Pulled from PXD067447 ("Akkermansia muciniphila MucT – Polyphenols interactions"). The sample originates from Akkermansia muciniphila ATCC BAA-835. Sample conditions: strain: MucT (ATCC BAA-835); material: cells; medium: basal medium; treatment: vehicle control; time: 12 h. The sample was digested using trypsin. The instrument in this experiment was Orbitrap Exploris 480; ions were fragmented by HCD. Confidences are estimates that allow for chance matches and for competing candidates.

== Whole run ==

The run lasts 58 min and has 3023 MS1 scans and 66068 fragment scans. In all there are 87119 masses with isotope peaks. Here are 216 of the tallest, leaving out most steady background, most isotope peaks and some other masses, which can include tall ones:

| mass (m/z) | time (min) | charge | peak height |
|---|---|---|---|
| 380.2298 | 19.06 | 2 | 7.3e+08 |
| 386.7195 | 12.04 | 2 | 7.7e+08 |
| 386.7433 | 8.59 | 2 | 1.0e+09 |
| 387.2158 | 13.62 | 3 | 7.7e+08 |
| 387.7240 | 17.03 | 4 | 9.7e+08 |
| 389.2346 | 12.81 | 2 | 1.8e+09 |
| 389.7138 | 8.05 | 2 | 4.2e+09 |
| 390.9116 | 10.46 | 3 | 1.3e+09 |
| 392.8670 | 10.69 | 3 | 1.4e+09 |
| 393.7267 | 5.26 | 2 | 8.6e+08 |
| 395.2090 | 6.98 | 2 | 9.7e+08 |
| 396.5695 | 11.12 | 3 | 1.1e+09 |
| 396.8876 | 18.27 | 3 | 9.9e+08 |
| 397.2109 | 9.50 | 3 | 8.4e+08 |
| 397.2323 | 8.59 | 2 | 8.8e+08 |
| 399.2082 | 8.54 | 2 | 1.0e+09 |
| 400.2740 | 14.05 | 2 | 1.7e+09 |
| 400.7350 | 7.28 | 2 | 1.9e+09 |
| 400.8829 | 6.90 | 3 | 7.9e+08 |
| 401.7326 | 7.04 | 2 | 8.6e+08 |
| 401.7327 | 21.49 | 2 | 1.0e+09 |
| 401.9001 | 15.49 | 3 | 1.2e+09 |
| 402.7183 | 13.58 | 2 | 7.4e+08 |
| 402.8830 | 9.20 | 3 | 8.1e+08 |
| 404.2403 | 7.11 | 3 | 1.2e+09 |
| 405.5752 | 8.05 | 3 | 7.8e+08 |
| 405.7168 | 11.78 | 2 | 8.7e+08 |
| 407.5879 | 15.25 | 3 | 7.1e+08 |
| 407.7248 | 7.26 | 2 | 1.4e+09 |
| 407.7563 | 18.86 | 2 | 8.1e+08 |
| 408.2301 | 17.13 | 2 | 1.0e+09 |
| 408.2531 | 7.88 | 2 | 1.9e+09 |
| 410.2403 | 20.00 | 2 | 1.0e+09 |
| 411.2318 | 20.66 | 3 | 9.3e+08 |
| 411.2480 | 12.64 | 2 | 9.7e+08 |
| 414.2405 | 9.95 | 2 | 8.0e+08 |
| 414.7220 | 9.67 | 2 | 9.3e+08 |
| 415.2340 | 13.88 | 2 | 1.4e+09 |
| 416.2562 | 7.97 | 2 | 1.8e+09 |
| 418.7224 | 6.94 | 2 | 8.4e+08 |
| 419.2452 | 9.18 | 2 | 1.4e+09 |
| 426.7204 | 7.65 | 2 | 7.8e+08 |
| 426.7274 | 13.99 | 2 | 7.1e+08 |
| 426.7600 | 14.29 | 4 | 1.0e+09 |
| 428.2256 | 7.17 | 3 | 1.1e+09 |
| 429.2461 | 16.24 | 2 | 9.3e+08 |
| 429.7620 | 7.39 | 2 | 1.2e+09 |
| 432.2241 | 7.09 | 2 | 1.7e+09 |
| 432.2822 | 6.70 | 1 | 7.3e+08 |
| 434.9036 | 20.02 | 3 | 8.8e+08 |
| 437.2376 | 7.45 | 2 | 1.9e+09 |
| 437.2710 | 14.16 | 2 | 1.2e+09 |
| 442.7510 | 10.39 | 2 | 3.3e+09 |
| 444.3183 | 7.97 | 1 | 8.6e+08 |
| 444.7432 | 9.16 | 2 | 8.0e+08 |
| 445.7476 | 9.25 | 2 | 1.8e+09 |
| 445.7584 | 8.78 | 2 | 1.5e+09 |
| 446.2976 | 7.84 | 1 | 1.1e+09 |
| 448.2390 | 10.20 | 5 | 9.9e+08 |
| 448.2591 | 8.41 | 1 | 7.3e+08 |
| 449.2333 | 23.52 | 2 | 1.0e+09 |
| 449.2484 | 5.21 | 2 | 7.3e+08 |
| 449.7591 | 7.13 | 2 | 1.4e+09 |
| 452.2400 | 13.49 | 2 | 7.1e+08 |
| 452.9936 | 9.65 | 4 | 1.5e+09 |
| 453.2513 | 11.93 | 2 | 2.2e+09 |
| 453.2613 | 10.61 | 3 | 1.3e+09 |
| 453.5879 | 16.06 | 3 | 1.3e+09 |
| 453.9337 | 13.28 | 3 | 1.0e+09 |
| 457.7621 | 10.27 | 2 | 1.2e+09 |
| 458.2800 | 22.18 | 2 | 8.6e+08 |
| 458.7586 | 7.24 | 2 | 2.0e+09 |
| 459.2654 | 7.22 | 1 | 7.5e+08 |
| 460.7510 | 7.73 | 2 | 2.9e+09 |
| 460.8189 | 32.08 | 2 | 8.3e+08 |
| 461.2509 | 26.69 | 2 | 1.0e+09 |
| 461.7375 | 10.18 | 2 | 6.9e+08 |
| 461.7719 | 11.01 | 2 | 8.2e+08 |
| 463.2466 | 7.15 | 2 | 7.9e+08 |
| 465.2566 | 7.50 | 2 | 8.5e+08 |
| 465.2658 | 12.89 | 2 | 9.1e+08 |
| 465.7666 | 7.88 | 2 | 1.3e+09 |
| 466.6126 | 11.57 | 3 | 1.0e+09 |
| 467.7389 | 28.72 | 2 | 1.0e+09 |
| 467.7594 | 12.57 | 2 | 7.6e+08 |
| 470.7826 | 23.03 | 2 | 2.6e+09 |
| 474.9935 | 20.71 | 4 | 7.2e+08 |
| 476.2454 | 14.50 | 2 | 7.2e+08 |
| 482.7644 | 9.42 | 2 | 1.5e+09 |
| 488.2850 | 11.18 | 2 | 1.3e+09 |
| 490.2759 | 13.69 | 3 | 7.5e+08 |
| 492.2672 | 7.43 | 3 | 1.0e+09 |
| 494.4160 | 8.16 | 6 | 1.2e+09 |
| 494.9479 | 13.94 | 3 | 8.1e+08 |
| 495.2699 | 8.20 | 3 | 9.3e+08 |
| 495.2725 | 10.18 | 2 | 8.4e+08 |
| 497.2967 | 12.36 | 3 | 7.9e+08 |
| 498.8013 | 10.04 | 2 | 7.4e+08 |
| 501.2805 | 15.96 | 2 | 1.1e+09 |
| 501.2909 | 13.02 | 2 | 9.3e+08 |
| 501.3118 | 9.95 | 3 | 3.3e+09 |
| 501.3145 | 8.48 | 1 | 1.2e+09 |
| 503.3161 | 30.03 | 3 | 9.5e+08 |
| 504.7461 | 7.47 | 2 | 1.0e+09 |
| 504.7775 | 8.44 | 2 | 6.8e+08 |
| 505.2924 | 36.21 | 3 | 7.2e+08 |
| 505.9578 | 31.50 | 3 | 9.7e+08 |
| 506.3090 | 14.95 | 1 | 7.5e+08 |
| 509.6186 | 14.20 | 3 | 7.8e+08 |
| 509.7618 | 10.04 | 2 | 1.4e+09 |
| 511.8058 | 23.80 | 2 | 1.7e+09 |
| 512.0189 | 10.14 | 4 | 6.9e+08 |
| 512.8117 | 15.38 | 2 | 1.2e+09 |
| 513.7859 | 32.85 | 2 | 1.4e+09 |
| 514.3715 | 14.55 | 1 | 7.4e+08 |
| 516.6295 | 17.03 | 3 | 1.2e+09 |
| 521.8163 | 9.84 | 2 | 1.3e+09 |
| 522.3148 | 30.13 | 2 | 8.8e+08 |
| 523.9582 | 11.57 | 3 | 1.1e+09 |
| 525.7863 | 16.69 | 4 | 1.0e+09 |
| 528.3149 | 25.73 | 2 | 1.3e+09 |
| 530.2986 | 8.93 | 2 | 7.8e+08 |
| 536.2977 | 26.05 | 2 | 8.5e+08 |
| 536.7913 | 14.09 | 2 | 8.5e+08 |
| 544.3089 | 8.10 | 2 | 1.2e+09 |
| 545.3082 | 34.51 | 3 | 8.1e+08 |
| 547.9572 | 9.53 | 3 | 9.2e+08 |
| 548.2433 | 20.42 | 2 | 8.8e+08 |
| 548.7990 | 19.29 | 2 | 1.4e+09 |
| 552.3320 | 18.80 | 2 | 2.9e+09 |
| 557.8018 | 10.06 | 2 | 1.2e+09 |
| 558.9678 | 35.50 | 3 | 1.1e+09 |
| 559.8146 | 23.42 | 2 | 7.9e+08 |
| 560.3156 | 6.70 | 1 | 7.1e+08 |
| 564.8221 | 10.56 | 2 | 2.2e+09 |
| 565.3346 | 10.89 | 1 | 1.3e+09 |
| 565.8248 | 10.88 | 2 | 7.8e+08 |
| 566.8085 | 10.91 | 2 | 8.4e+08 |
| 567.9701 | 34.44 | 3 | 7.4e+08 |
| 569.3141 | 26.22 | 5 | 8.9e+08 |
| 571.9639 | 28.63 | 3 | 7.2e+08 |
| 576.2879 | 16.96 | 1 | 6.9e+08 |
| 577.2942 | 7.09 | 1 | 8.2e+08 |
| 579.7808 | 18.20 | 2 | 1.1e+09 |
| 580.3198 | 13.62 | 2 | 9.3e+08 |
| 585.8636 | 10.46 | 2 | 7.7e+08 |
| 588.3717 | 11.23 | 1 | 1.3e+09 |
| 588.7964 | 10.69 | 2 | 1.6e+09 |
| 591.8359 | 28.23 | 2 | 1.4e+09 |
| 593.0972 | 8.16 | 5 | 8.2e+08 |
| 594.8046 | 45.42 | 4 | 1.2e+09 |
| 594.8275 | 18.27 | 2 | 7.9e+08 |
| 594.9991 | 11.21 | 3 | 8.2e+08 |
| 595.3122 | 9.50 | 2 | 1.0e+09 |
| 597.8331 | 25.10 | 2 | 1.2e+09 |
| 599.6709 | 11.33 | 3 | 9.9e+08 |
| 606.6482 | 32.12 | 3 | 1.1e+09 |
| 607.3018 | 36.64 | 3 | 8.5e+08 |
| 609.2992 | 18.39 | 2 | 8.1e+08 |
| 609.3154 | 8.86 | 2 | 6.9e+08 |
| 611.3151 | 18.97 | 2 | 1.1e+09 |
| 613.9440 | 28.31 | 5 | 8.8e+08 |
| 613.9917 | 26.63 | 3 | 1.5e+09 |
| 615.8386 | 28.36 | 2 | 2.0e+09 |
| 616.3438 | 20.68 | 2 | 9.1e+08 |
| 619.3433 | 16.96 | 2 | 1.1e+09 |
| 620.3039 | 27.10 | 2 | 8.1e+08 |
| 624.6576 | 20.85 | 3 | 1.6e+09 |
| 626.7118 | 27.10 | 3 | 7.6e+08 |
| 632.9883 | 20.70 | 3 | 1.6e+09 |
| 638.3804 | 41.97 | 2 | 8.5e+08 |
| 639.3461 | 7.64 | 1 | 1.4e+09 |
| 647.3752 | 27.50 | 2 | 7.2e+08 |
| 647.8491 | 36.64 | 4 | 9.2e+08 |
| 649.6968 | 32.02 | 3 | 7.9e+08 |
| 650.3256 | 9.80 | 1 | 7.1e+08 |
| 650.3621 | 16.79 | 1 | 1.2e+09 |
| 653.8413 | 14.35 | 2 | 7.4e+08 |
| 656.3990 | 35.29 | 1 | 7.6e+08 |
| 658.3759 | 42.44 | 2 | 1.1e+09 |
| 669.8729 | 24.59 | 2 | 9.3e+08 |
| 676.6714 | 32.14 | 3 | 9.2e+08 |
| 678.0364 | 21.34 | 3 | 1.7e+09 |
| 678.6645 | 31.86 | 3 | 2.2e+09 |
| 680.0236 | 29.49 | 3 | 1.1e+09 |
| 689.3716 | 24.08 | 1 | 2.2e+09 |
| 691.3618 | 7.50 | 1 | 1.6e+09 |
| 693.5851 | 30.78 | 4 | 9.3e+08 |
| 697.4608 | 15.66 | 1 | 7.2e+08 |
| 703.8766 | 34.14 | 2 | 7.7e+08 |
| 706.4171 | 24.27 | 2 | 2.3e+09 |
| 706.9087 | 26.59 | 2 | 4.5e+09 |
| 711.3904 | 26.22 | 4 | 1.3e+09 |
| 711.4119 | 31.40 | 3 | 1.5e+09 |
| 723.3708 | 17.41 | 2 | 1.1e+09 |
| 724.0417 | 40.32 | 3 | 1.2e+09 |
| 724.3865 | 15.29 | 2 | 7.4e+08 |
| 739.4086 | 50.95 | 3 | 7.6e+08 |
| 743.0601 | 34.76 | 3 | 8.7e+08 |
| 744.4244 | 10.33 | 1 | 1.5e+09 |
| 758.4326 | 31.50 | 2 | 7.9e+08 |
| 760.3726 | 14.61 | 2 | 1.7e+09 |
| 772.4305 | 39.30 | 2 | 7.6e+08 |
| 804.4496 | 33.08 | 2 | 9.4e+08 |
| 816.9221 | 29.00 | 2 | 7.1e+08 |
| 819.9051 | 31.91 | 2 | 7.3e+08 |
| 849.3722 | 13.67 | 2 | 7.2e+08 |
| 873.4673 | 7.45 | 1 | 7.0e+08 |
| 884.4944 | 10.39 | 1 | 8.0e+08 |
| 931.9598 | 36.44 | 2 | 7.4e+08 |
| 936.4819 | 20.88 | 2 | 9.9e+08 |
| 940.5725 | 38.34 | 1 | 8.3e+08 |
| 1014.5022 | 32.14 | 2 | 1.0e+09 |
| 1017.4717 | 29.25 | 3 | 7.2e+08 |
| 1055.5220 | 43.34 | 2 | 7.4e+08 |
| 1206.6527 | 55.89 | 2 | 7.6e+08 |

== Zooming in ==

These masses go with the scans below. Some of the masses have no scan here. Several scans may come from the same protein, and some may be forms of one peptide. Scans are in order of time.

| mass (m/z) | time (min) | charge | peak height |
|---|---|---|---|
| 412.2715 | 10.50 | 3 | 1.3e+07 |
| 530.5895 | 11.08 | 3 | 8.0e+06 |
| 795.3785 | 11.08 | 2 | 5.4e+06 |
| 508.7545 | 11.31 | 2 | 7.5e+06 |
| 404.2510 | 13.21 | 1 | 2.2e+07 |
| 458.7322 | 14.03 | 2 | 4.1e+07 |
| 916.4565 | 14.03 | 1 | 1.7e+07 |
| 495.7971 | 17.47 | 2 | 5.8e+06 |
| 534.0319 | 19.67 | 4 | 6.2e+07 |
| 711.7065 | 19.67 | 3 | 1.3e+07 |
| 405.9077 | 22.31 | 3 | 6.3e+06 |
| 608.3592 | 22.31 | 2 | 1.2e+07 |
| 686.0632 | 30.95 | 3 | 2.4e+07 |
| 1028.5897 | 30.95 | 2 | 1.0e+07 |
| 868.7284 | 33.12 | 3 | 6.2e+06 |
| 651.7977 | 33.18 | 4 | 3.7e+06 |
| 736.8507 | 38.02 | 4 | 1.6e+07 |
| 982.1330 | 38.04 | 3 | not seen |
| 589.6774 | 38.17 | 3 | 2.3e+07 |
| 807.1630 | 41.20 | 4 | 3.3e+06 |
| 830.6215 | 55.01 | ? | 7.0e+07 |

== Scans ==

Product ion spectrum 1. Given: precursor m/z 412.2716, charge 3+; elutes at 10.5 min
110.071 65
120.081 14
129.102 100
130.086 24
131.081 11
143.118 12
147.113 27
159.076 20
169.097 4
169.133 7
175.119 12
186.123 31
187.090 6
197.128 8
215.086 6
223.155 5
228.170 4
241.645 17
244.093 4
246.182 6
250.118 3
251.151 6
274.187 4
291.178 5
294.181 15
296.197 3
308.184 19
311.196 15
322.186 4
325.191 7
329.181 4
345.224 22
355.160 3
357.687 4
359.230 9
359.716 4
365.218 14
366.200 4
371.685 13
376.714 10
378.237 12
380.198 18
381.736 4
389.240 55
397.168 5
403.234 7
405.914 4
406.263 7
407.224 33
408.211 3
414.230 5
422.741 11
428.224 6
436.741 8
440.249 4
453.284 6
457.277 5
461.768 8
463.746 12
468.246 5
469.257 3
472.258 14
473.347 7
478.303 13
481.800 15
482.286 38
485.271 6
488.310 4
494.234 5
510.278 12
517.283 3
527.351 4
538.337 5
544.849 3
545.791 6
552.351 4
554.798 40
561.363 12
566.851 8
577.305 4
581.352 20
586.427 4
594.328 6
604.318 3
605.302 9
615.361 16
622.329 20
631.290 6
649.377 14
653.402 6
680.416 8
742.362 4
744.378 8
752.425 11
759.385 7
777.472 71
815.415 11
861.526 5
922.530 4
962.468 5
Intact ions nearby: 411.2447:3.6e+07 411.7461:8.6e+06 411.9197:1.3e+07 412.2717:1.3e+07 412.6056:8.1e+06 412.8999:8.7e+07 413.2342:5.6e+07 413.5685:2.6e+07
Sequences that fit:
1. ILREHLVKVK (prob. 99%)
Source protein: Alpha/beta hydrolase (Amuc_0194, B2UM89)
Labelled peaks: 147.113: y1; 246.182: y2; 473.347: y4; 586.427: y5; 561.363: y9^2; 649.377: b5; 325.191: b5^2; 381.736: b6^2; 861.526: b7; 544.849: b9^2; 129.102: y1-18; 130.086: y1-17; 228.170: y2-18; 552.351: y9-18^2; 406.263: precursor-18^3; 110.071: imm. H
Likely co-fragmented peptide: TGLGKPVVHAVR, charge 3, m/z 411.92; its peaks: 159.076: b2; 175.119: y1; 274.187: y2; 329.181: b4; 345.224: y3; 457.277: b5; 482.286: y4; 581.352: y5; 653.402: b7; 680.416: y6; 777.472: y7

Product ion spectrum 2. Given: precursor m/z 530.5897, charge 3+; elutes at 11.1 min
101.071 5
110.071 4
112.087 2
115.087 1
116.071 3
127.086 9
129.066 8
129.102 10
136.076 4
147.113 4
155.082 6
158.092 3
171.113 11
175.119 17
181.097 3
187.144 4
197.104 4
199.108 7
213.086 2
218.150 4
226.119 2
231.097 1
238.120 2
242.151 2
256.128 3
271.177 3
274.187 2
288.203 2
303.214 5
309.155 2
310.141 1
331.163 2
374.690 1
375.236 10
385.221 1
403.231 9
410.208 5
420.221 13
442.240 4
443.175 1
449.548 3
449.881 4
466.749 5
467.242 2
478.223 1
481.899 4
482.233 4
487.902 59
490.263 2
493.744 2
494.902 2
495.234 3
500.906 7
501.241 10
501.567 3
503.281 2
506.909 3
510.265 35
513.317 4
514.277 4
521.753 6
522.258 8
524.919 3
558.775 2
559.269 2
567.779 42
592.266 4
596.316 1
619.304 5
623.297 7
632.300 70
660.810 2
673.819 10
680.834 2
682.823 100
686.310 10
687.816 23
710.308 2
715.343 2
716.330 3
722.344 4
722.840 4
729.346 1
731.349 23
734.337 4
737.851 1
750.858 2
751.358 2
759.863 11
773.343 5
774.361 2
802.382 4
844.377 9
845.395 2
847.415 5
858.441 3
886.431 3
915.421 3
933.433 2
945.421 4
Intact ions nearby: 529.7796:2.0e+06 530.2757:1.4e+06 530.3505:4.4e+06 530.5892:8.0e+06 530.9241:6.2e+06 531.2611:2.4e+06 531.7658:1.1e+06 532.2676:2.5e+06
Sequences that fit:
1. AGPTEDSIARGDASSR (prob. 99%)
Source protein: Peptidase C39-like domain-containing protein (Amuc_0690, B2UPZ2)
Labelled peaks: 175.119: y1; 420.221: y4; 592.266: y6; 374.690: y7^2; 410.208: y8^2; 466.749: y9^2; 510.265: y10^2; 567.779: y11^2; 632.300: y12^2; 682.823: y13^2; 731.349: y14^2; 487.902: y14^3; 759.863: y15^2; 506.909: y15^3; 129.066: b2; 226.119: b3; 158.092: y1-17; 802.382: y8-17; 558.775: y11-18^2; 559.269: y11-17^2; 623.297: y12-18^2; 673.819: y13-18^2; 722.344: y14-18^2; 722.840: y14-17^2; 750.858: y15-18^2; 309.155: b4-18; 101.071: a2; 127.086: internal GP-28; 155.082: internal GP; 171.113: internal PT-28; 181.097: internal PT-18; 199.108: internal PT; 213.086: internal TE-18; 231.097: internal TE; 238.120: internal GPT-18; 256.128: internal GPT; 443.175: internal PTED; 112.087: imm. R-17; 751.358: y15-18^2+i

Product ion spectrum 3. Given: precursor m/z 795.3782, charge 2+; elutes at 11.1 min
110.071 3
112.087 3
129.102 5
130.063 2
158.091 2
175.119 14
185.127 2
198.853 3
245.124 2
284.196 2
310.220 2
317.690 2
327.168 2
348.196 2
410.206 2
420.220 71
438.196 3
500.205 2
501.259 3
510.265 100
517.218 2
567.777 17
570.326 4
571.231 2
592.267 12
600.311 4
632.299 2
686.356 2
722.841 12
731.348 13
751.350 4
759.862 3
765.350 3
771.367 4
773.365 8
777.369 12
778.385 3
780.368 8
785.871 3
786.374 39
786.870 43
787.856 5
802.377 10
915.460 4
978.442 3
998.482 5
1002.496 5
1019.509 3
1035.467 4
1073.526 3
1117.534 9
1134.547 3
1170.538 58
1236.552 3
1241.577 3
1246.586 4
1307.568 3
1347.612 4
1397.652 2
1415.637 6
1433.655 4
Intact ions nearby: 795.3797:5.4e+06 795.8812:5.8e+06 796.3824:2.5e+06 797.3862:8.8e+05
Same neutral mass as scan 2, at another charge and at about the same time. The peaks in common include scan 2's y4, y6, y8^2, y10^2, y11^2, y12^2, y14^2 and y15^2.
Sequences that fit:
1. AGPTEDSIARGDASSR (prob. 99%)
Source protein: Peptidase C39-like domain-containing protein (Amuc_0690, B2UPZ2)
Labelled peaks: 175.119: y1; 420.220: y4; 592.267: y6; 410.206: y8^2; 510.265: y10^2; 1134.547: y11; 567.777: y11^2; 632.299: y12^2; 731.348: y14^2; 759.862: y15^2; 327.168: b4; 571.231: b6; 998.482: b10; 1170.538: b12; 1241.577: b13; 1415.637: b15; 158.091: y1-17; 245.124: y2-17; 802.377: y8-17; 915.460: y9-17; 1002.496: y10-17; 501.259: y10-18^2; 1117.534: y11-17; 1347.612: y13-17; 722.841: y14-17^2; 751.350: y15-17^2; 438.196: b5-18; 786.374: precursor-18^2; 786.870: precursor-17^2; 185.127: internal IA; 112.087: imm. R-17

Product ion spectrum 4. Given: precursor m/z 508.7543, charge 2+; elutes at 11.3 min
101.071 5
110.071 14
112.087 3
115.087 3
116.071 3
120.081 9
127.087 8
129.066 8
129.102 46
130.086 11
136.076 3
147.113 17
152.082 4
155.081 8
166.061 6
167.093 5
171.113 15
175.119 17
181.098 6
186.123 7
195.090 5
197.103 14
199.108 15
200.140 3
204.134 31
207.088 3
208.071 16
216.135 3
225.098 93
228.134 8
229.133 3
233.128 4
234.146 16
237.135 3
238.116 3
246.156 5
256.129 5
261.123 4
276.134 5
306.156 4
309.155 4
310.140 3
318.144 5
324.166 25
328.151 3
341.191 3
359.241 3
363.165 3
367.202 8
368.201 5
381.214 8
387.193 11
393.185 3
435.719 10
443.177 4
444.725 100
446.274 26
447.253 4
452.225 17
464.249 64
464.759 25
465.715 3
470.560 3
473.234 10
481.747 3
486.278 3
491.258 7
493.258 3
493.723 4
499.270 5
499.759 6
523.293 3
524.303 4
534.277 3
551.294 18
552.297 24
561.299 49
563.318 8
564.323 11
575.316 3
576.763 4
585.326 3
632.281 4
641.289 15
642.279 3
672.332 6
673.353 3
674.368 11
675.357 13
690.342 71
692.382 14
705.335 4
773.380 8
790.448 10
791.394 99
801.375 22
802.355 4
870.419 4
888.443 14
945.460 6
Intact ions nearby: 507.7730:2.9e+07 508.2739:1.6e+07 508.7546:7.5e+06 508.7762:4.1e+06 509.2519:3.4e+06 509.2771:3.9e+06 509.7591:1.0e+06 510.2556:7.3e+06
Relative to scan 3, this peptide measures about 573.25 Da lighter. Recurring here: that scan's y1. Shifted by that mass, divided by the ion's charge: scan 3's y11 to 561.299 (y5 here), y14^2 to 444.725 (y8^2 here), y15^2 to 473.234 (y9^2 here).
Sequences that fit:
1. AGPTEDSIAR (prob. 99%)
Source protein: Peptidase C39-like domain-containing protein (Amuc_0690, B2UPZ2)
Labelled peaks: 175.119: y1; 246.156: y2; 359.241: y3; 446.274: y4; 561.299: y5; 690.342: y6; 791.394: y7; 888.443: y8; 444.725: y8^2; 945.460: y9; 473.234: y9^2; 129.066: b2; 672.332: y6-18; 773.380: y7-18; 387.193: y7-18^2; 435.719: y8-18^2; 309.155: b4-18; 101.071: a2; 238.116: internal GPT-18; 256.129: internal GPT; 310.140: internal PTE-18; 328.151: internal PTE; 443.177: internal PTED; 112.087: imm. R-17

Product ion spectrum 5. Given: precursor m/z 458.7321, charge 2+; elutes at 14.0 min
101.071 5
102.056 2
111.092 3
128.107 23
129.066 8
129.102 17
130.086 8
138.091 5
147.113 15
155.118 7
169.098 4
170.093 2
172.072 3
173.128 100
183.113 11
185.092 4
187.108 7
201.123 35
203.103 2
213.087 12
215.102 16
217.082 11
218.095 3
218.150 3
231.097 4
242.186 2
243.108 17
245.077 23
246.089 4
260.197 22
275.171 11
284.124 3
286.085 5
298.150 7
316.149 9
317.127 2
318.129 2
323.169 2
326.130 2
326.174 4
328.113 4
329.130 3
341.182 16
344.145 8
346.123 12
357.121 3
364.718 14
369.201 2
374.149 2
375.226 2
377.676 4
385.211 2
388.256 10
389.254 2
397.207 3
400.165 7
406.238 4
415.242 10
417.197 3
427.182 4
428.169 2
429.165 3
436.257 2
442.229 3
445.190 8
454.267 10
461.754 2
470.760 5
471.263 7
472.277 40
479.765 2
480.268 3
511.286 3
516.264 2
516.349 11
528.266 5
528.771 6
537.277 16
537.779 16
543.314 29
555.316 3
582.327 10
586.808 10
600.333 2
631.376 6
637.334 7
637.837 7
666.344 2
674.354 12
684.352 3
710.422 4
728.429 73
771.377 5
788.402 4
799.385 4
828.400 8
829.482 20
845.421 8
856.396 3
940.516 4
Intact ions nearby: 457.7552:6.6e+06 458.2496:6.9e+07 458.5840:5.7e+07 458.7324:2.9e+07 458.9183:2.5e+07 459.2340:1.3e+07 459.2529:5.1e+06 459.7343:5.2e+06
Sequences that fit:
1. AGNMAPDLK (prob. 99%)
Source protein: Peptidase C39-like domain-containing protein (Amuc_0690, B2UPZ2)
Labelled peaks: 147.113: y1; 260.197: y2; 375.226: y3; 472.277: y4; 543.314: y5; 674.354: y6; 788.402: y7; 845.421: y8; 129.066: b2; 243.108: b3; 374.149: b4; 445.190: b5; 129.102: y1-18; 130.086: y1-17; 242.186: y2-18; 454.267: y4-18; 771.377: y7-17; 828.400: y8-17; 357.121: b4-17; 101.071: a2; 284.124: internal APD; 317.127: internal NMA; 326.174: internal PDL; 397.207: internal APDL

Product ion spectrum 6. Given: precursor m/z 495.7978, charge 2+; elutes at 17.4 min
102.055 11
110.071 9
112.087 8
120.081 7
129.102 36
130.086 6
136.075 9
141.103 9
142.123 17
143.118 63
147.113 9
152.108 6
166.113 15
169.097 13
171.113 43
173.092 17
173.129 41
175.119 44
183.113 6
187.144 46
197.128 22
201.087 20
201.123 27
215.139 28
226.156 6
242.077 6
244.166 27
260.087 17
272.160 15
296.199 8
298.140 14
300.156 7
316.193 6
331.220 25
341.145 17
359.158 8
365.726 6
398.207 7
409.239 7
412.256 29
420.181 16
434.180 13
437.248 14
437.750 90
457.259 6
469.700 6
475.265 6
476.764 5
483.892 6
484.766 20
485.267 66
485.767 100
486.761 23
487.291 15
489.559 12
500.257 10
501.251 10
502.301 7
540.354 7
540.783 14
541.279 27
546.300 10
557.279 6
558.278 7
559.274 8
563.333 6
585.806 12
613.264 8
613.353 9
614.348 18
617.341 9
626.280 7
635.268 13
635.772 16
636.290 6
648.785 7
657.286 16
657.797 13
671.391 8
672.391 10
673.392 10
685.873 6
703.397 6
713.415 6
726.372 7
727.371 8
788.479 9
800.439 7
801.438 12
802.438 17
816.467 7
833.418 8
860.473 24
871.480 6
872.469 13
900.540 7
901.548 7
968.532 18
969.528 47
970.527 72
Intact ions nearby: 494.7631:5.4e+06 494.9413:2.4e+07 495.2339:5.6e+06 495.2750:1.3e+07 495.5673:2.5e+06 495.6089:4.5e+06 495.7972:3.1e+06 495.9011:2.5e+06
Sequences that fit:
1. IGTRFQIR (prob. 90%)
Source protein: Peptidase C39-like domain-containing protein (Amuc_0690, B2UPZ2)
Labelled peaks: 175.119: y1; 563.333: y4; 171.113: b2; 272.160: b3; 703.397: b6; 816.467: b7; 546.300: y4-17; 860.473: y7-17; 143.118: a2; 244.166: a3; 788.479: a7; 487.291: precursor-17^2; 112.087: imm. R-17; 120.081: imm. F

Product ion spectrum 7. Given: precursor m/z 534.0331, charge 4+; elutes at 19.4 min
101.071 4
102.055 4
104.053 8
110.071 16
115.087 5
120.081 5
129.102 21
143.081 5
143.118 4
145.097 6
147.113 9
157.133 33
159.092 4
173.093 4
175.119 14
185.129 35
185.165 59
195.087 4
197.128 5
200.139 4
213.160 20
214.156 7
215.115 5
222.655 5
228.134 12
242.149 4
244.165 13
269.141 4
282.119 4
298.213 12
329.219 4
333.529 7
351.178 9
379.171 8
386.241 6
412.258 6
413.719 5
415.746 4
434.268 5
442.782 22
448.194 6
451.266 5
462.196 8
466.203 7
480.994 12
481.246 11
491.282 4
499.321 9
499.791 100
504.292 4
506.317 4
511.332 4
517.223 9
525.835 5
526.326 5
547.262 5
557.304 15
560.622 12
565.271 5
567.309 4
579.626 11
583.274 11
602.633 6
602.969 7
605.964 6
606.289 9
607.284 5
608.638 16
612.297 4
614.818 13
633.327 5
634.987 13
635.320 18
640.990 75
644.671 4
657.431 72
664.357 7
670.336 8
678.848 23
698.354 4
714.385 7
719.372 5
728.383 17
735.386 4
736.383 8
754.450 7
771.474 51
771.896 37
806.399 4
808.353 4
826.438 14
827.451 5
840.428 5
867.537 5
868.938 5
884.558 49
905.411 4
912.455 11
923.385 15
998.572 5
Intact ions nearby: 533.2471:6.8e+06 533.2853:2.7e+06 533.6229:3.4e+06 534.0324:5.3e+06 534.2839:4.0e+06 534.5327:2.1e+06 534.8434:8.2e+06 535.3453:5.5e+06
Sequences that fit:
1. IVPSGHSVQDDPASAVELRR (prob. 99%)
Source protein: Alpha/beta hydrolase (Amuc_0194, B2UM89)
Labelled peaks: 175.119: y1; 222.655: y3^2; 415.746: y7^2; 451.266: y8^2; 998.572: y9; 499.791: y9^2; 333.529: y9^3; 557.304: y10^2; 614.818: y11^2; 678.848: y12^2; 728.383: y13^2; 771.896: y14^2; 840.428: y15^2; 560.622: y15^3; 868.938: y16^2; 579.626: y16^3; 912.455: y17^2; 608.638: y17^3; 640.990: y18^3; 480.994: y18^4; 213.160: b2; 491.282: y9-17^2; 670.336: y12-17^2; 719.372: y13-18^2; 185.165: a2; 195.087: internal GH; 197.128: internal VP; 200.139: internal VQ-28; 228.134: internal VQ; 282.119: internal SGH; 379.171: internal PSGH; 466.203: internal PSGHS; 565.271: internal PSGHSV; 101.071: imm. Q; 102.055: imm. E; 110.071: imm. H; 481.246: y18^4+i
Likely co-fragmented peptide: ALLNPATLKK, charge 2, m/z 534.84; its peaks: 147.113: y1; 185.129: b2; 298.213: b3; 412.258: b4; 657.431: y6; 771.474: y7; 884.558: y8

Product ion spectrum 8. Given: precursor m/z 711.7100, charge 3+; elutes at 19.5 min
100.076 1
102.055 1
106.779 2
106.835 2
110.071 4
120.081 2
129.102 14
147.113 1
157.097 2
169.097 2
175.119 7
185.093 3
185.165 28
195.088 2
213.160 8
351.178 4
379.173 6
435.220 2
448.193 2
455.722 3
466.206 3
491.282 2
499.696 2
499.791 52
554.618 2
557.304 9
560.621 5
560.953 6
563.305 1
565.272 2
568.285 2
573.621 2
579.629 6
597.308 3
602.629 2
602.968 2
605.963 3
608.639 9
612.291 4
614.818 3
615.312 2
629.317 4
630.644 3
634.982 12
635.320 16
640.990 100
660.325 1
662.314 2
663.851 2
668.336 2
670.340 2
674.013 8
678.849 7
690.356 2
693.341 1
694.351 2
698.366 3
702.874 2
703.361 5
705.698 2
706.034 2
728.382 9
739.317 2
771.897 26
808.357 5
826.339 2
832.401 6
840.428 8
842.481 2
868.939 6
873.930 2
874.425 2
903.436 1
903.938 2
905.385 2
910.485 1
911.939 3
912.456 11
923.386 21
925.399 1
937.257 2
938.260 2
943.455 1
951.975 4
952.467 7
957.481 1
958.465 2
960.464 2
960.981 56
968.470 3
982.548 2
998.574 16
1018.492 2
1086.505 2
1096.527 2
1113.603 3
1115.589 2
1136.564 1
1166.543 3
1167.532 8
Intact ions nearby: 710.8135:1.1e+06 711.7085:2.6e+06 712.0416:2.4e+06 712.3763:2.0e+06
Same neutral mass as scan 7, at another charge and at about the same time. The peaks in common include scan 7's y12^2, y13^2, y14^2, y15^2, y16^2, y17^2, y17^3 and y18^3.
Sequences that fit:
1. IVPSGHSVQDDPASAVELRR (prob. 99%)
Source protein: Alpha/beta hydrolase (Amuc_0194, B2UM89)
Labelled peaks: 175.119: y1; 998.574: y9; 499.791: y9^2; 1113.603: y10; 557.304: y10^2; 614.818: y11^2; 678.849: y12^2; 728.382: y13^2; 771.897: y14^2; 840.428: y15^2; 868.939: y16^2; 912.456: y17^2; 608.639: y17^3; 960.981: y18^2; 640.990: y18^3; 674.013: y19^3; 213.160: b2; 491.282: y9-17^2; 670.340: y12-17^2; 903.938: y17-17^2; 951.975: y18-18^2; 952.467: y18-17^2; 185.165: a2; 705.698: precursor-18^3; 706.034: precursor-17^3; 157.097: internal PS-28; 169.097: internal PA; 185.093: internal PS; 195.088: internal GH; 379.173: internal PSGH; 466.206: internal PSGHS; 565.272: internal PSGHSV; 102.055: imm. E; 110.071: imm. H

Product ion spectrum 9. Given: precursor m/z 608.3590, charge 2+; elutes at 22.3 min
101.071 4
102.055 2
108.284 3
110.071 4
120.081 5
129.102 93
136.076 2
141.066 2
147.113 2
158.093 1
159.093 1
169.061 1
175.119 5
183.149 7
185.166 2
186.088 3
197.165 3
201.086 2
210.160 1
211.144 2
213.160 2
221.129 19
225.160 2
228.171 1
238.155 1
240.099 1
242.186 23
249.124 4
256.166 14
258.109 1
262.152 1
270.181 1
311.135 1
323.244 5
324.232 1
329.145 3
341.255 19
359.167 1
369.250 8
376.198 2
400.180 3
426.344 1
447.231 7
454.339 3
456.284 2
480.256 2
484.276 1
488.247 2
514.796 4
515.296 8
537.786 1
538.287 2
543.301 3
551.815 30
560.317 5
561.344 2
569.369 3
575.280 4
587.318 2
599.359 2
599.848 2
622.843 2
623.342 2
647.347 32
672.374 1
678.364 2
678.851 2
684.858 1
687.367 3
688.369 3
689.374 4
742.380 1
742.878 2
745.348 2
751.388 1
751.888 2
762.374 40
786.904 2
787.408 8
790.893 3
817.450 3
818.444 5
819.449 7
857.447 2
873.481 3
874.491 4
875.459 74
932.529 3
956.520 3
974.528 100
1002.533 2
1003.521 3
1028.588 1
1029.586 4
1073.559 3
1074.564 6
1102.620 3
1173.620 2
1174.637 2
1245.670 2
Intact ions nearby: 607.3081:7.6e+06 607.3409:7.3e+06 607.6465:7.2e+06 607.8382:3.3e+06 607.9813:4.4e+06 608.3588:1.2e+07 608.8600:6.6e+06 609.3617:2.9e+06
Sequences that fit:
1. IKVLDSLANSR (prob. 99%)
Source protein: Peptidase C39-like domain-containing protein (Amuc_0690, B2UPZ2)
Labelled peaks: 175.119: y1; 262.152: y2; 376.198: y3; 447.231: y4; 560.317: y5; 647.347: y6; 762.374: y7; 875.459: y8; 974.528: y9; 1102.620: y10; 551.815: y10^2; 242.186: b2; 341.255: b3; 454.339: b4; 569.369: b5; 158.093: y1-17; 359.167: y3-17; 745.348: y7-17; 857.447: y8-18; 956.520: y9-18; 543.301: y10-17^2; 225.160: b2-17; 323.244: b3-18; 324.232: b3-17; 426.344: a4; 599.848: precursor-17^2; 185.166: internal VL-28; 186.088: internal AN; 213.160: internal VL; 228.171: internal KV; 456.284: internal KVLD
Likely co-fragmented peptide: TFAEQAVAEGKISPSER, charge 3, m/z 607.31; its peaks: 249.124: b2; 488.247: y4; 575.280: y5; 873.481: y8; 1073.559: y10

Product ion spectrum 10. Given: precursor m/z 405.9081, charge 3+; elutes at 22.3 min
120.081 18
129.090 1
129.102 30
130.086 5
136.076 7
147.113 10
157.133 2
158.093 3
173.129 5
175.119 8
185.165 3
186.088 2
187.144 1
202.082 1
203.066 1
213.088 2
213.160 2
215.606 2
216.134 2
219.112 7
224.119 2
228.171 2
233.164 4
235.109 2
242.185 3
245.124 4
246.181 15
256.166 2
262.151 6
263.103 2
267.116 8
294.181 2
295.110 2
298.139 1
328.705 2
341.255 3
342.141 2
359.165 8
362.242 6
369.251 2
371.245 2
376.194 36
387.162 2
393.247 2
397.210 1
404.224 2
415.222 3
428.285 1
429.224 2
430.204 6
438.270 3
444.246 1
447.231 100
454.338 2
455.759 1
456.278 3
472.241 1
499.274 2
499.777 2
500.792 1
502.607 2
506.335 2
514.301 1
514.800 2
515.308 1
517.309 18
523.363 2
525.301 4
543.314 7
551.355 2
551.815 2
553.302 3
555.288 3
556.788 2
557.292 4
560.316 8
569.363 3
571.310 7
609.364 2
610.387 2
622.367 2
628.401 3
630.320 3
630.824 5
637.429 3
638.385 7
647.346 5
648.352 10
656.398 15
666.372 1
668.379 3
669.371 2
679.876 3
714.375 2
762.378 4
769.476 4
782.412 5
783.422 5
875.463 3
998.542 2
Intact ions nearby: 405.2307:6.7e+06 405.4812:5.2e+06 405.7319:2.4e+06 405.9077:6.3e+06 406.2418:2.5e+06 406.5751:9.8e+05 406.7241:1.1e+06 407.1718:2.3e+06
Same neutral mass as scan 9, in a different charge state and at about the same time. Shared peaks include that scan's y2, y3, y4, y5, y6, y7, y8 and y10^2.
Sequences that fit:
1. IKVLDSLANSR (prob. 99%)
Source protein: Peptidase C39-like domain-containing protein (Amuc_0690, B2UPZ2)
Labelled peaks: 175.119: y1; 262.151: y2; 376.194: y3; 447.231: y4; 224.119: y4^2; 560.316: y5; 647.346: y6; 762.378: y7; 875.463: y8; 551.815: y10^2; 242.185: b2; 341.255: b3; 454.338: b4; 569.363: b5; 656.398: b6; 328.705: b6^2; 769.476: b7; 158.093: y1-17; 245.124: y2-17; 359.165: y3-17; 429.224: y4-18; 430.204: y4-17; 215.606: y4-17^2; 630.320: y6-17; 551.355: b5-18; 638.385: b6-18; 628.401: a6; 185.165: internal VL-28; 186.088: internal AN; 202.082: internal NS; 203.066: internal DS; 213.160: internal VL; 228.171: internal KV; 415.222: internal VLDS

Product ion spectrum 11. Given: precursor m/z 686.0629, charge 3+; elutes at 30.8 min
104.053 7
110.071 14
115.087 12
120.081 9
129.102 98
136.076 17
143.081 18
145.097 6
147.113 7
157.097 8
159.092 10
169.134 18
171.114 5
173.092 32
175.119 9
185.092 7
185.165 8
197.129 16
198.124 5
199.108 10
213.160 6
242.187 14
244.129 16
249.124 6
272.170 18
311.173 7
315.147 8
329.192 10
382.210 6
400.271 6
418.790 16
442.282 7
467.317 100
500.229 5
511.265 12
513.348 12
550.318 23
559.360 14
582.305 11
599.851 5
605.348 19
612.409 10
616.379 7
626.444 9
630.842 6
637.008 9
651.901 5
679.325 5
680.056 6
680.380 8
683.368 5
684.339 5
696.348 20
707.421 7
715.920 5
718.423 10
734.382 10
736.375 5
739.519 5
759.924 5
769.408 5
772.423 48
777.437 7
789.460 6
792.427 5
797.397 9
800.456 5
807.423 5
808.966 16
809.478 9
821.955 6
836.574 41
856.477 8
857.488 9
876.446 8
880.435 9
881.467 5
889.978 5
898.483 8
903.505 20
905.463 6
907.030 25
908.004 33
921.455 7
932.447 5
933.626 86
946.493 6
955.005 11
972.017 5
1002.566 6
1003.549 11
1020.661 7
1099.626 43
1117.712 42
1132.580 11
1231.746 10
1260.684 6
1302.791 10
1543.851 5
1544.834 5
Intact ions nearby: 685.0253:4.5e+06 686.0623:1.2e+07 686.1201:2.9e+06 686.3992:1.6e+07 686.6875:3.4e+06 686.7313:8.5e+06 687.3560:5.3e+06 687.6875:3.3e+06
Sequences that fit:
1. AATPVWQANPSPPIILKRP (prob. 99%)
Source protein: Alpha/beta hydrolase (Amuc_0194, B2UM89)
Labelled peaks: 272.170: y2; 400.271: y3; 513.348: y4; 626.444: y5; 739.519: y6; 836.574: y7; 418.790: y7^2; 933.626: y8; 467.317: y8^2; 1020.661: y9; 1117.712: y10; 559.360: y10^2; 1231.746: y11; 616.379: y11^2; 1302.791: y12; 651.901: y12^2; 715.920: y13^2; 808.966: y14^2; 907.030: y16^2; 143.081: b2; 244.129: b3; 707.421: y13-17^2; 800.456: y14-17^2; 736.375: b7-18; 807.423: b8-18; 921.455: b9-18; 115.087: a2; 680.056: precursor-18^3; 680.380: precursor-17^3; 500.229: internal WQAN; 511.265: internal PVWQ; 582.305: internal PVWQA; 696.348: internal PVWQAN; 159.092: imm. W

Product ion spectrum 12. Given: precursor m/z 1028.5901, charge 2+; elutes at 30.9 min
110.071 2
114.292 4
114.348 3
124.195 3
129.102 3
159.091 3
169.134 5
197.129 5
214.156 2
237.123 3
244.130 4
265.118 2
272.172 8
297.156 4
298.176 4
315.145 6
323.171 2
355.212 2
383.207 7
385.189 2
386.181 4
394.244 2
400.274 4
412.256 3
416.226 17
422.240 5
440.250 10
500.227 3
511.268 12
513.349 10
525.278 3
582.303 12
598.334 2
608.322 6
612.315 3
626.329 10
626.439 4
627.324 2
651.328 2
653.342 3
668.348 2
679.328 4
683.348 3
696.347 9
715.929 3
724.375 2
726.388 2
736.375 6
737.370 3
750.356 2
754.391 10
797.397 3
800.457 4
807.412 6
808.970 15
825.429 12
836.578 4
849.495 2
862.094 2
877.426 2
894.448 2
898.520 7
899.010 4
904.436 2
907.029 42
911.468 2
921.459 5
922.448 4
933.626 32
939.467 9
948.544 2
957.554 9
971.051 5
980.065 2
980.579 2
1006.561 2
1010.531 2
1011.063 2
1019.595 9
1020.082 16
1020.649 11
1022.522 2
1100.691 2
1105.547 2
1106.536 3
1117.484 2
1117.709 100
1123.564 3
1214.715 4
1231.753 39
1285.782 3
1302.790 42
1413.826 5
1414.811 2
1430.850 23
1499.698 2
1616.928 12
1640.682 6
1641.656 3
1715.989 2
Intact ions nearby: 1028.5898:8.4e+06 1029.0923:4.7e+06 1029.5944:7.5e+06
The same neutral mass as scan 11, at another charge and at about the same time. Shared peaks include that scan's y8, y9, y10, y11, y12, y13^2, y14^2 and y16^2.
Sequences that fit:
1. AATPVWQANPSPPIILKRP (prob. 99%)
Source protein: Alpha/beta hydrolase (Amuc_0194, B2UM89)
Labelled peaks: 272.172: y2; 513.349: y4; 626.439: y5; 836.578: y7; 933.626: y8; 1020.649: y9; 1117.709: y10; 1231.753: y11; 1302.790: y12; 1430.850: y13; 715.929: y13^2; 1616.928: y14; 808.970: y14^2; 1715.989: y15; 907.029: y16^2; 957.554: y17^2; 244.130: b3; 440.250: b5; 626.329: b6; 754.391: b7; 825.429: b8; 939.467: b9; 1123.564: b11; 971.051: b18^2; 1100.691: y10-17; 1214.715: y11-17; 1413.826: y13-17; 800.457: y14-17^2; 849.495: y15-18^2; 898.520: y16-17^2; 948.544: y17-18^2; 323.171: b4-18; 422.240: b5-18; 608.322: b6-18; 736.375: b7-18; 737.370: b7-17; 807.412: b8-18; 921.459: b9-18; 922.448: b9-17; 1105.547: b11-18; 1106.536: b11-17; 412.256: a5; 598.334: a6; 1019.595: precursor-18^2; 1020.082: precursor-17^2; 169.134: internal PV-28; 197.129: internal PV; 298.176: internal TPV; 315.145: internal WQ; 383.207: internal PVW; 386.181: internal WQA; 500.227: internal WQAN; 511.268: internal PVWQ; 582.303: internal PVWQA; 696.347: internal PVWQAN; 159.091: imm. W

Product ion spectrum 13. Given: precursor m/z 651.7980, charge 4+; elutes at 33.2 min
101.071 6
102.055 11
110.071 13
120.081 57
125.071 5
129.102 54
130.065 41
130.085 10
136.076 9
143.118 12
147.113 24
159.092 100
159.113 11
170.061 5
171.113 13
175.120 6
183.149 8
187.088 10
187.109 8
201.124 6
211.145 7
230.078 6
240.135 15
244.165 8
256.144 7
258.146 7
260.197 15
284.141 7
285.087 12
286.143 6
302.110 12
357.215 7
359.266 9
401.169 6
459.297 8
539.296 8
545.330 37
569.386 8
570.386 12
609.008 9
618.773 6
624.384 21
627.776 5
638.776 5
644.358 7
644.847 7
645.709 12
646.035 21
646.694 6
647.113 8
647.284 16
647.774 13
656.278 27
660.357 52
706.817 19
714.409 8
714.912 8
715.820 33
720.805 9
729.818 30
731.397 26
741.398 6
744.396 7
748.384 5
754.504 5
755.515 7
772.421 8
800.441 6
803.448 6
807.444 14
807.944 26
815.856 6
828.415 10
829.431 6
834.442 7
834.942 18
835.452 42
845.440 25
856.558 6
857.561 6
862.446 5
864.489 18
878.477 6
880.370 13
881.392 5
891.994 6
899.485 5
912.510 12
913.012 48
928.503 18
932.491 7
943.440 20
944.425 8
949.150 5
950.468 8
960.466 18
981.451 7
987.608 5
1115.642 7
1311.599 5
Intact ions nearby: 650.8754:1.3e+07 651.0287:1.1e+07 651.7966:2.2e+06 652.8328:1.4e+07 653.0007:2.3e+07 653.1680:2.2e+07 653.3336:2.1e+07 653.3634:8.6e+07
Sequences that fit:
1. EKVENEHDWSGFWDNADGEVLK (prob. 99%)
Source protein: Peptidase C39-like domain-containing protein (Amuc_0690, B2UPZ2)
Labelled peaks: 147.113: y1; 260.197: y2; 359.266: y3; 545.330: y5; 660.357: y6; 731.397: y7; 845.440: y8; 960.466: y9; 258.146: b2; 357.215: b3; 627.776: b10^2; 656.278: b11^2; 729.818: b12^2; 880.370: b14^2; 129.102: y1-18; 130.085: y1-17; 828.415: y8-17; 943.440: y9-17; 240.135: b2-18; 618.773: b10-18^2; 647.774: b11-17^2; 720.805: b12-18^2; 102.055: a1; 230.078: internal DN; 286.143: internal GEV; 401.169: internal DGEV; 110.071: imm. H; 120.081: imm. F; 159.092: imm. W

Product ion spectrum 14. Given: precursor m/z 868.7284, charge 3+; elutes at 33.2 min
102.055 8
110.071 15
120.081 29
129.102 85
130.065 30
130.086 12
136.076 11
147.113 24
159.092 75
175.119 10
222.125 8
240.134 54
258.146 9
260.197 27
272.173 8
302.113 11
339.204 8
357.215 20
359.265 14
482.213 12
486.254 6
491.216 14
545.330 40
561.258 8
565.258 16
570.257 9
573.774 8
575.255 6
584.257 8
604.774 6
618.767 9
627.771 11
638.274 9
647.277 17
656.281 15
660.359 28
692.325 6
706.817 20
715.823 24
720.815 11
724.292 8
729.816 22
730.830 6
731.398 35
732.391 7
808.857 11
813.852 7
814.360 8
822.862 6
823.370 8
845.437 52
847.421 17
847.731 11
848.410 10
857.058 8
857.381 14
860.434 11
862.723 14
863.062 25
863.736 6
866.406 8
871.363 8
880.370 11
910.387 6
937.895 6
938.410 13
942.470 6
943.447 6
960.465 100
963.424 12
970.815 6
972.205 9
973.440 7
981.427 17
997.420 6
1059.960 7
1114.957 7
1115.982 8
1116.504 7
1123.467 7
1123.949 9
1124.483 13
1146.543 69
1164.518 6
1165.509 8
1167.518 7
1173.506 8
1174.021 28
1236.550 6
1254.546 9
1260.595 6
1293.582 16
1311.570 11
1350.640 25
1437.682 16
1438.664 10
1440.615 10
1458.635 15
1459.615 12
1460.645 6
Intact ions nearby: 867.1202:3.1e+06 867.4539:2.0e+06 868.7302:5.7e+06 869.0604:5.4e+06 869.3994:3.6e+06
Same neutral mass as scan 13, at another charge and at about the same time. Shared peaks include scan 13's y1, y2, y3, y5, y6, y7, y8 and y9.
Sequences that fit:
1. EKVENEHDWSGFWDNADGEVLK (prob. 99%)
Source protein: Peptidase C39-like domain-containing protein (Amuc_0690, B2UPZ2)
Labelled peaks: 147.113: y1; 260.197: y2; 359.265: y3; 545.330: y5; 660.359: y6; 731.398: y7; 845.437: y8; 960.465: y9; 1146.543: y10; 573.774: y10^2; 1350.640: y12; 1437.682: y13; 938.410: y16^2; 1059.960: y18^2; 1124.483: y19^2; 1174.021: y20^2; 258.146: b2; 357.215: b3; 486.254: b4; 866.406: b7; 981.427: b8; 491.216: b8^2; 1167.518: b9; 584.257: b9^2; 1254.546: b10; 627.771: b10^2; 1311.570: b11; 656.281: b11^2; 1458.635: b12; 729.816: b12^2; 822.862: b13^2; 880.370: b14^2; 1123.467: b19^2; 129.102: y1-18; 130.086: y1-17; 942.470: y9-18; 943.447: y9-17; 565.258: y10-17^2; 1115.982: y19-17^2; 1165.509: y20-17^2; 240.134: b2-18; 339.204: b3-18; 963.424: b8-18; 482.213: b8-18^2; 575.255: b9-18^2; 1236.550: b10-18; 618.767: b10-18^2; 647.277: b11-18^2; 1440.615: b12-18; 720.815: b12-18^2; 813.852: b13-18^2; 814.360: b13-17^2; 871.363: b14-18^2; 1114.957: b19-17^2; 102.055: a1; 862.723: precursor-18^3; 863.062: precursor-17^3; 302.113: internal DW; 110.071: imm. H; 120.081: imm. F; 159.092: imm. W; 823.370: b13^2+i

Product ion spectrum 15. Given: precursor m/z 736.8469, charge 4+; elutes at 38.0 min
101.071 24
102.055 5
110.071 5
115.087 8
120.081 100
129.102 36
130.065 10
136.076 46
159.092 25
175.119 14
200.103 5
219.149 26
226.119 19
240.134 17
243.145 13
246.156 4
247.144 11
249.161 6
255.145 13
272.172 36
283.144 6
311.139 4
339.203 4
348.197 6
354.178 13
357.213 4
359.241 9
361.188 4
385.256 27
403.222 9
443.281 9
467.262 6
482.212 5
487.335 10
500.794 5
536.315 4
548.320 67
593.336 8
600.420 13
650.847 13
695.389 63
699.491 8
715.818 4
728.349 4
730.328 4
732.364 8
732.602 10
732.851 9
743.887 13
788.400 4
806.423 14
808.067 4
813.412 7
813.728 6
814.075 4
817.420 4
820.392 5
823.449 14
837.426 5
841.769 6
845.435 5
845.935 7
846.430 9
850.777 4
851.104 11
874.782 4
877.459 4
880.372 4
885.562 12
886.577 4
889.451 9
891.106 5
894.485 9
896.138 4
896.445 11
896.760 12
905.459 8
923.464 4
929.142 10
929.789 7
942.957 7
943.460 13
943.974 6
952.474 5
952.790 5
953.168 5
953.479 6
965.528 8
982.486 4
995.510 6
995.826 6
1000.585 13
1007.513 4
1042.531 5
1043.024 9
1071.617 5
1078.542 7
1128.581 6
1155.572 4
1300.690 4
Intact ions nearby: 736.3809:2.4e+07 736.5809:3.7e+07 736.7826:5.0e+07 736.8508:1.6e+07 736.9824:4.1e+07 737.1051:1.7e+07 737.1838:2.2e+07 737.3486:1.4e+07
Relative to scan 14, this peptide measures about 340.20 Da heavier. Shared peaks include scan 14's b3 and b14^2. Shifted by that mass, divided by the ion's charge: that scan's y7 to 1071.617 (y10 here), y10^2 to 743.887 (y13^2 here).
Sequences that fit:
1. EKVENEHDWSGFWDNADGEVLKLAR (prob. 90%)
Source protein: Peptidase C39-like domain-containing protein (Amuc_0690, B2UPZ2)
Labelled peaks: 175.119: y1; 246.156: y2; 359.241: y3; 487.335: y4; 600.420: y5; 699.491: y6; 885.562: y8; 443.281: y8^2; 1000.585: y9; 500.794: y9^2; 1071.617: y10; 536.315: y10^2; 593.336: y11^2; 1300.690: y12; 650.847: y12^2; 743.887: y13^2; 817.420: y14^2; 845.935: y15^2; 889.451: y16^2; 982.486: y17^2; 820.392: y21^3; 357.213: b3; 880.372: b14^2; 837.426: y15-17^2; 240.134: b2-18; 339.203: b3-18; 482.212: b8-18^2; 102.055: a1; 732.602: precursor-17^4; 110.071: imm. H; 120.081: imm. F; 159.092: imm. W; 732.851: precursor-17^4+i
Likely co-fragmented peptide: FVNKGWNESELNRFYKAPQQLYAAQFYIPR, charge 5, m/z 736.38; its peaks: 247.144: b2; 272.172: y2; 361.188: b3; 385.256: y3; 548.320: y4; 695.389: y5; 823.449: y6; 846.430: b7; 894.485: y7; 965.528: y8; 1128.581: y9

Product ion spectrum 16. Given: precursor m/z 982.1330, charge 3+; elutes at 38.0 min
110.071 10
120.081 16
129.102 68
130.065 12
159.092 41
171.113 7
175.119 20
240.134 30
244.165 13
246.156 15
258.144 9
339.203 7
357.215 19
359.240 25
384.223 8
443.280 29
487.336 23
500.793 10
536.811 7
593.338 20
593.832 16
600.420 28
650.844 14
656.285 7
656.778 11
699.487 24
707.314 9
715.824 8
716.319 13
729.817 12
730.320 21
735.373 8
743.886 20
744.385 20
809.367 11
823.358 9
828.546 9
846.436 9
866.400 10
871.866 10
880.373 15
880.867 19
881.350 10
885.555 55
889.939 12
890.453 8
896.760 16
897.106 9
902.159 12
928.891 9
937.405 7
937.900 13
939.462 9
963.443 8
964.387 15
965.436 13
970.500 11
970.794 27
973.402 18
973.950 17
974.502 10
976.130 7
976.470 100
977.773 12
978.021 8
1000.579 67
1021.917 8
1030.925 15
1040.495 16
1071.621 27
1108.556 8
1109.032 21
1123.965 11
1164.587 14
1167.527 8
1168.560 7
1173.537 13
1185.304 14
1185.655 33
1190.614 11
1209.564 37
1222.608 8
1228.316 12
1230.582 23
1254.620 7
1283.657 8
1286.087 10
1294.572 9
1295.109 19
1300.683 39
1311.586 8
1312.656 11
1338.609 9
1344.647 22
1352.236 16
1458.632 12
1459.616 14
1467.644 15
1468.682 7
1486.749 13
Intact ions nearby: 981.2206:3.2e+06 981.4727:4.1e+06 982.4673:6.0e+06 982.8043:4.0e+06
Same neutral mass as scan 15, at another charge and at about the same time. Recurring here: scan 15's y8^2, y9, y9^2, y10, y11^2, y12, y12^2 and y13^2.
Sequences that fit:
1. EKVENEHDWSGFWDNADGEVLKLAR (prob. 98%)
Source protein: Peptidase C39-like domain-containing protein (Amuc_0690, B2UPZ2)
Labelled peaks: 175.119: y1; 246.156: y2; 359.240: y3; 487.336: y4; 600.420: y5; 699.487: y6; 885.555: y8; 443.280: y8^2; 1000.579: y9; 500.793: y9^2; 1071.621: y10; 1185.655: y11; 593.338: y11^2; 1300.683: y12; 650.844: y12^2; 1486.749: y13; 743.886: y13^2; 258.144: b2; 357.215: b3; 866.400: b7; 656.285: b11^2; 1458.632: b12; 729.817: b12^2; 880.373: b14^2; 937.405: b15^2; 1283.657: y12-17; 735.373: y13-17^2; 1286.087: y22-17^2; 240.134: b2-18; 339.203: b3-18; 871.866: b14-17^2; 928.891: b15-17^2; 1021.917: b17-17^2; 976.130: precursor-18^3; 976.470: precursor-17^3; 110.071: imm. H; 120.081: imm. F; 159.092: imm. W; 744.385: y13^2+i; 880.867: b14^2+i; 937.900: b15^2+i

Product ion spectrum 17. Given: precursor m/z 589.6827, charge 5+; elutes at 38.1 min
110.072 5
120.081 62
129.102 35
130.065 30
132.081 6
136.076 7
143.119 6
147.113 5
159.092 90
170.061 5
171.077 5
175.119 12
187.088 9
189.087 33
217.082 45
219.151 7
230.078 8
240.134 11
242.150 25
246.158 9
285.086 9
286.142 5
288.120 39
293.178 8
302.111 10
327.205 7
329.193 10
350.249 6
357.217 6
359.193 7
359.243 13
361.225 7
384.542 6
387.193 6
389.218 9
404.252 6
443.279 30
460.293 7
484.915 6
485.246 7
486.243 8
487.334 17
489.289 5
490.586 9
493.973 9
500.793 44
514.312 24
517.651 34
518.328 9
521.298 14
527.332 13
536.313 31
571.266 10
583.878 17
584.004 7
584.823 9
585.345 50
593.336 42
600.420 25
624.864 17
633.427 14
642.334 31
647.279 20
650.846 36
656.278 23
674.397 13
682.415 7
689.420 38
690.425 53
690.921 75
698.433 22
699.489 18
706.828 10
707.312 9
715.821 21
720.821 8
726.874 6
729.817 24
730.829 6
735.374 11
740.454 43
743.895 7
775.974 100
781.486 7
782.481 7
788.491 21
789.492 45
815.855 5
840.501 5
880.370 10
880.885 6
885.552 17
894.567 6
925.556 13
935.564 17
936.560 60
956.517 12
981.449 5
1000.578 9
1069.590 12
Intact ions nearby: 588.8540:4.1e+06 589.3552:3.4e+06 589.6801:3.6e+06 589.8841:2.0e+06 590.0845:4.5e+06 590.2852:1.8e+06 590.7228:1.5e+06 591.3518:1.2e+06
The same neutral mass as scan 16, in a different charge state and at about the same time. Shared peaks include that scan's y6, y8, y8^2, y9, y9^2, y11^2, y12^2 and y13^2.
Sequences that fit:
1. EKVENEHDWSGFWDNADGEVLKLAR (prob. 99%)
Source protein: Peptidase C39-like domain-containing protein (Amuc_0690, B2UPZ2)
Labelled peaks: 175.119: y1; 246.158: y2; 359.243: y3; 487.334: y4; 600.420: y5; 699.489: y6; 350.249: y6^2; 885.552: y8; 443.279: y8^2; 1000.578: y9; 500.793: y9^2; 536.313: y10^2; 593.336: y11^2; 650.846: y12^2; 743.895: y13^2; 357.217: b3; 656.278: b11^2; 729.817: b12^2; 880.370: b14^2; 584.823: y11-17^2; 642.334: y12-17^2; 735.374: y13-17^2; 240.134: b2-18; 647.279: b11-18^2; 720.821: b12-18^2; 286.142: internal GEV; 110.072: imm. H; 120.081: imm. F; 159.092: imm. W
Likely co-fragmented peptide: SEAVDVLKNILAGKGPR, charge 3, m/z 589.68; its peaks: 217.082: b2; 288.120: b3; 329.193: y3; 514.312: y5; 585.345: y6; 698.433: y7; 925.556: y9; 1069.590: b10

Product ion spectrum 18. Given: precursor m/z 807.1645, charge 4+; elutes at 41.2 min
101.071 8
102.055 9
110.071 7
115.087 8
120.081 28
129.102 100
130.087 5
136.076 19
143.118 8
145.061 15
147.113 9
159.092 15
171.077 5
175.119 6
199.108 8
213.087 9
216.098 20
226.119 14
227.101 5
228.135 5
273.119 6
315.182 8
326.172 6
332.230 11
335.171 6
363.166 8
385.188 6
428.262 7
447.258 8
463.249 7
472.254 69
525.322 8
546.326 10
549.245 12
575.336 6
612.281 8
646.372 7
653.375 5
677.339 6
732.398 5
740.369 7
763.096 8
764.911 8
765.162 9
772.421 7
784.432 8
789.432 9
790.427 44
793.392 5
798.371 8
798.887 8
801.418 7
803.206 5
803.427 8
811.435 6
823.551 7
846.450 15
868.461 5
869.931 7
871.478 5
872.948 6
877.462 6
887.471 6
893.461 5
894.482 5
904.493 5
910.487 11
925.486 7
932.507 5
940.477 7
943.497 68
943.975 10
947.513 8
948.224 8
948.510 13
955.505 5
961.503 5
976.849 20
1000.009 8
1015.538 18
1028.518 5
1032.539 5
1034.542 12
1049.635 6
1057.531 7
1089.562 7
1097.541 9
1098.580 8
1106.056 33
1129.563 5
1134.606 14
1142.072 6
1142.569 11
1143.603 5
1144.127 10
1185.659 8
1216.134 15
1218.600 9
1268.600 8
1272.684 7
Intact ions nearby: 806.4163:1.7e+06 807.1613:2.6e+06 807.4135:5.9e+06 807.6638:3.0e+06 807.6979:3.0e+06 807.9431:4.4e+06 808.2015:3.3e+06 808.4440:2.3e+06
Sequences that fit:
1. SGAFWKLPQPDLFGKYFNGEPGGWVDKGK (prob. 99%)
Source protein: Peptidase C39-like domain-containing protein (Amuc_0690, B2UPZ2)
Labelled peaks: 147.113: y1; 332.230: y3; 447.258: y4; 546.326: y5; 732.398: y6; 789.432: y7; 846.450: y8; 943.497: y9; 472.254: y9^2; 1129.563: y11; 869.931: y16^2; 1000.009: y18^2; 1057.531: y19^2; 1106.056: y20^2; 1218.600: y22^2; 145.061: b2; 216.098: b3; 363.166: b4; 549.245: b5; 677.339: b6; 790.427: b7; 887.471: b8; 1015.538: b9; 1142.072: b20^2; 129.102: y1-18; 130.087: y1-17; 925.486: y9-18; 463.249: y9-18^2; 1097.541: y20-17^2; 772.421: b7-18; 335.171: a4; 199.108: internal EP-28; 213.087: internal PD; 226.119: internal PQ; 227.101: internal EP; 315.182: internal WK; 326.172: internal PDL; 428.262: internal WKL; 525.322: internal WKLP; 575.336: internal FWKL; 612.281: internal PGGWVD; 101.071: imm. Q; 102.055: imm. E; 120.081: imm. F; 136.076: imm. Y; 159.092: imm. W; 1142.569: b20^2+i

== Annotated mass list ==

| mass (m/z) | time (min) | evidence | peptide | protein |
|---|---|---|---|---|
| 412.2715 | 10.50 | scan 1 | ILREHLVKVK | Alpha/beta hydrolase (B2UM89) |
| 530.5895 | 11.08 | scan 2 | AGPTEDSIARGDASSR | Peptidase C39-like domain-containing protein (B2UPZ2) |
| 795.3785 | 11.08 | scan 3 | AGPTEDSIARGDASSR | Peptidase C39-like domain-containing protein (B2UPZ2) |
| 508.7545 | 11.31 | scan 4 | AGPTEDSIAR | Peptidase C39-like domain-containing protein (B2UPZ2) |
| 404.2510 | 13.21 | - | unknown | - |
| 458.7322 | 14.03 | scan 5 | AGNMAPDLK | Peptidase C39-like domain-containing protein (B2UPZ2) |
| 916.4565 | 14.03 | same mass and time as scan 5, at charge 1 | AGNMAPDLK | Peptidase C39-like domain-containing protein (B2UPZ2) |
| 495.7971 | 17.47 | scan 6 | IGTRFQIR | Peptidase C39-like domain-containing protein (B2UPZ2) |
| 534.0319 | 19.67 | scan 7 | IVPSGHSVQDDPASAVELRR | Alpha/beta hydrolase (B2UM89) |
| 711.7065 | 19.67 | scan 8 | IVPSGHSVQDDPASAVELRR | Alpha/beta hydrolase (B2UM89) |
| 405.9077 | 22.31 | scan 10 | IKVLDSLANSR | Peptidase C39-like domain-containing protein (B2UPZ2) |
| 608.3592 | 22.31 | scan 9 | IKVLDSLANSR | Peptidase C39-like domain-containing protein (B2UPZ2) |
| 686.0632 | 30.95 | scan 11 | AATPVWQANPSPPIILKRP | Alpha/beta hydrolase (B2UM89) |
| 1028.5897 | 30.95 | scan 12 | AATPVWQANPSPPIILKRP | Alpha/beta hydrolase (B2UM89) |
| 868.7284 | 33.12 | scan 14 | EKVENEHDWSGFWDNADGEVLK | Peptidase C39-like domain-containing protein (B2UPZ2) |
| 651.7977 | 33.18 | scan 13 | EKVENEHDWSGFWDNADGEVLK | Peptidase C39-like domain-containing protein (B2UPZ2) |
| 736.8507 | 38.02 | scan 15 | EKVENEHDWSGFWDNADGEVLKLAR | Peptidase C39-like domain-containing protein (B2UPZ2) |
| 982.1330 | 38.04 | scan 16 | EKVENEHDWSGFWDNADGEVLKLAR | Peptidase C39-like domain-containing protein (B2UPZ2) |
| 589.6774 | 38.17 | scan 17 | EKVENEHDWSGFWDNADGEVLKLAR | Peptidase C39-like domain-containing protein (B2UPZ2) |
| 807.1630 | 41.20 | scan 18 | SGAFWKLPQPDLFGKYFNGEPGGWVDKGK | Peptidase C39-like domain-containing protein (B2UPZ2) |
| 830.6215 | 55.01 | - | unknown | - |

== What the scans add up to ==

- Scans 1, 7, 8, 11 and 12: 3 peptides of Alpha/beta hydrolase (Amuc_0194, B2UM89). These scans cover residues 518-547 and 559-577 of its 577 residues.
- Scans 2, 3, 4, 5, 6, 9, 10, 13, 14, 15, 16, 17 and 18: 8 peptides of Peptidase C39-like domain-containing protein (Amuc_0690, B2UPZ2). These scans cover residues 23-60, 177-192, 271-289 and 308-332 of its 426 residues.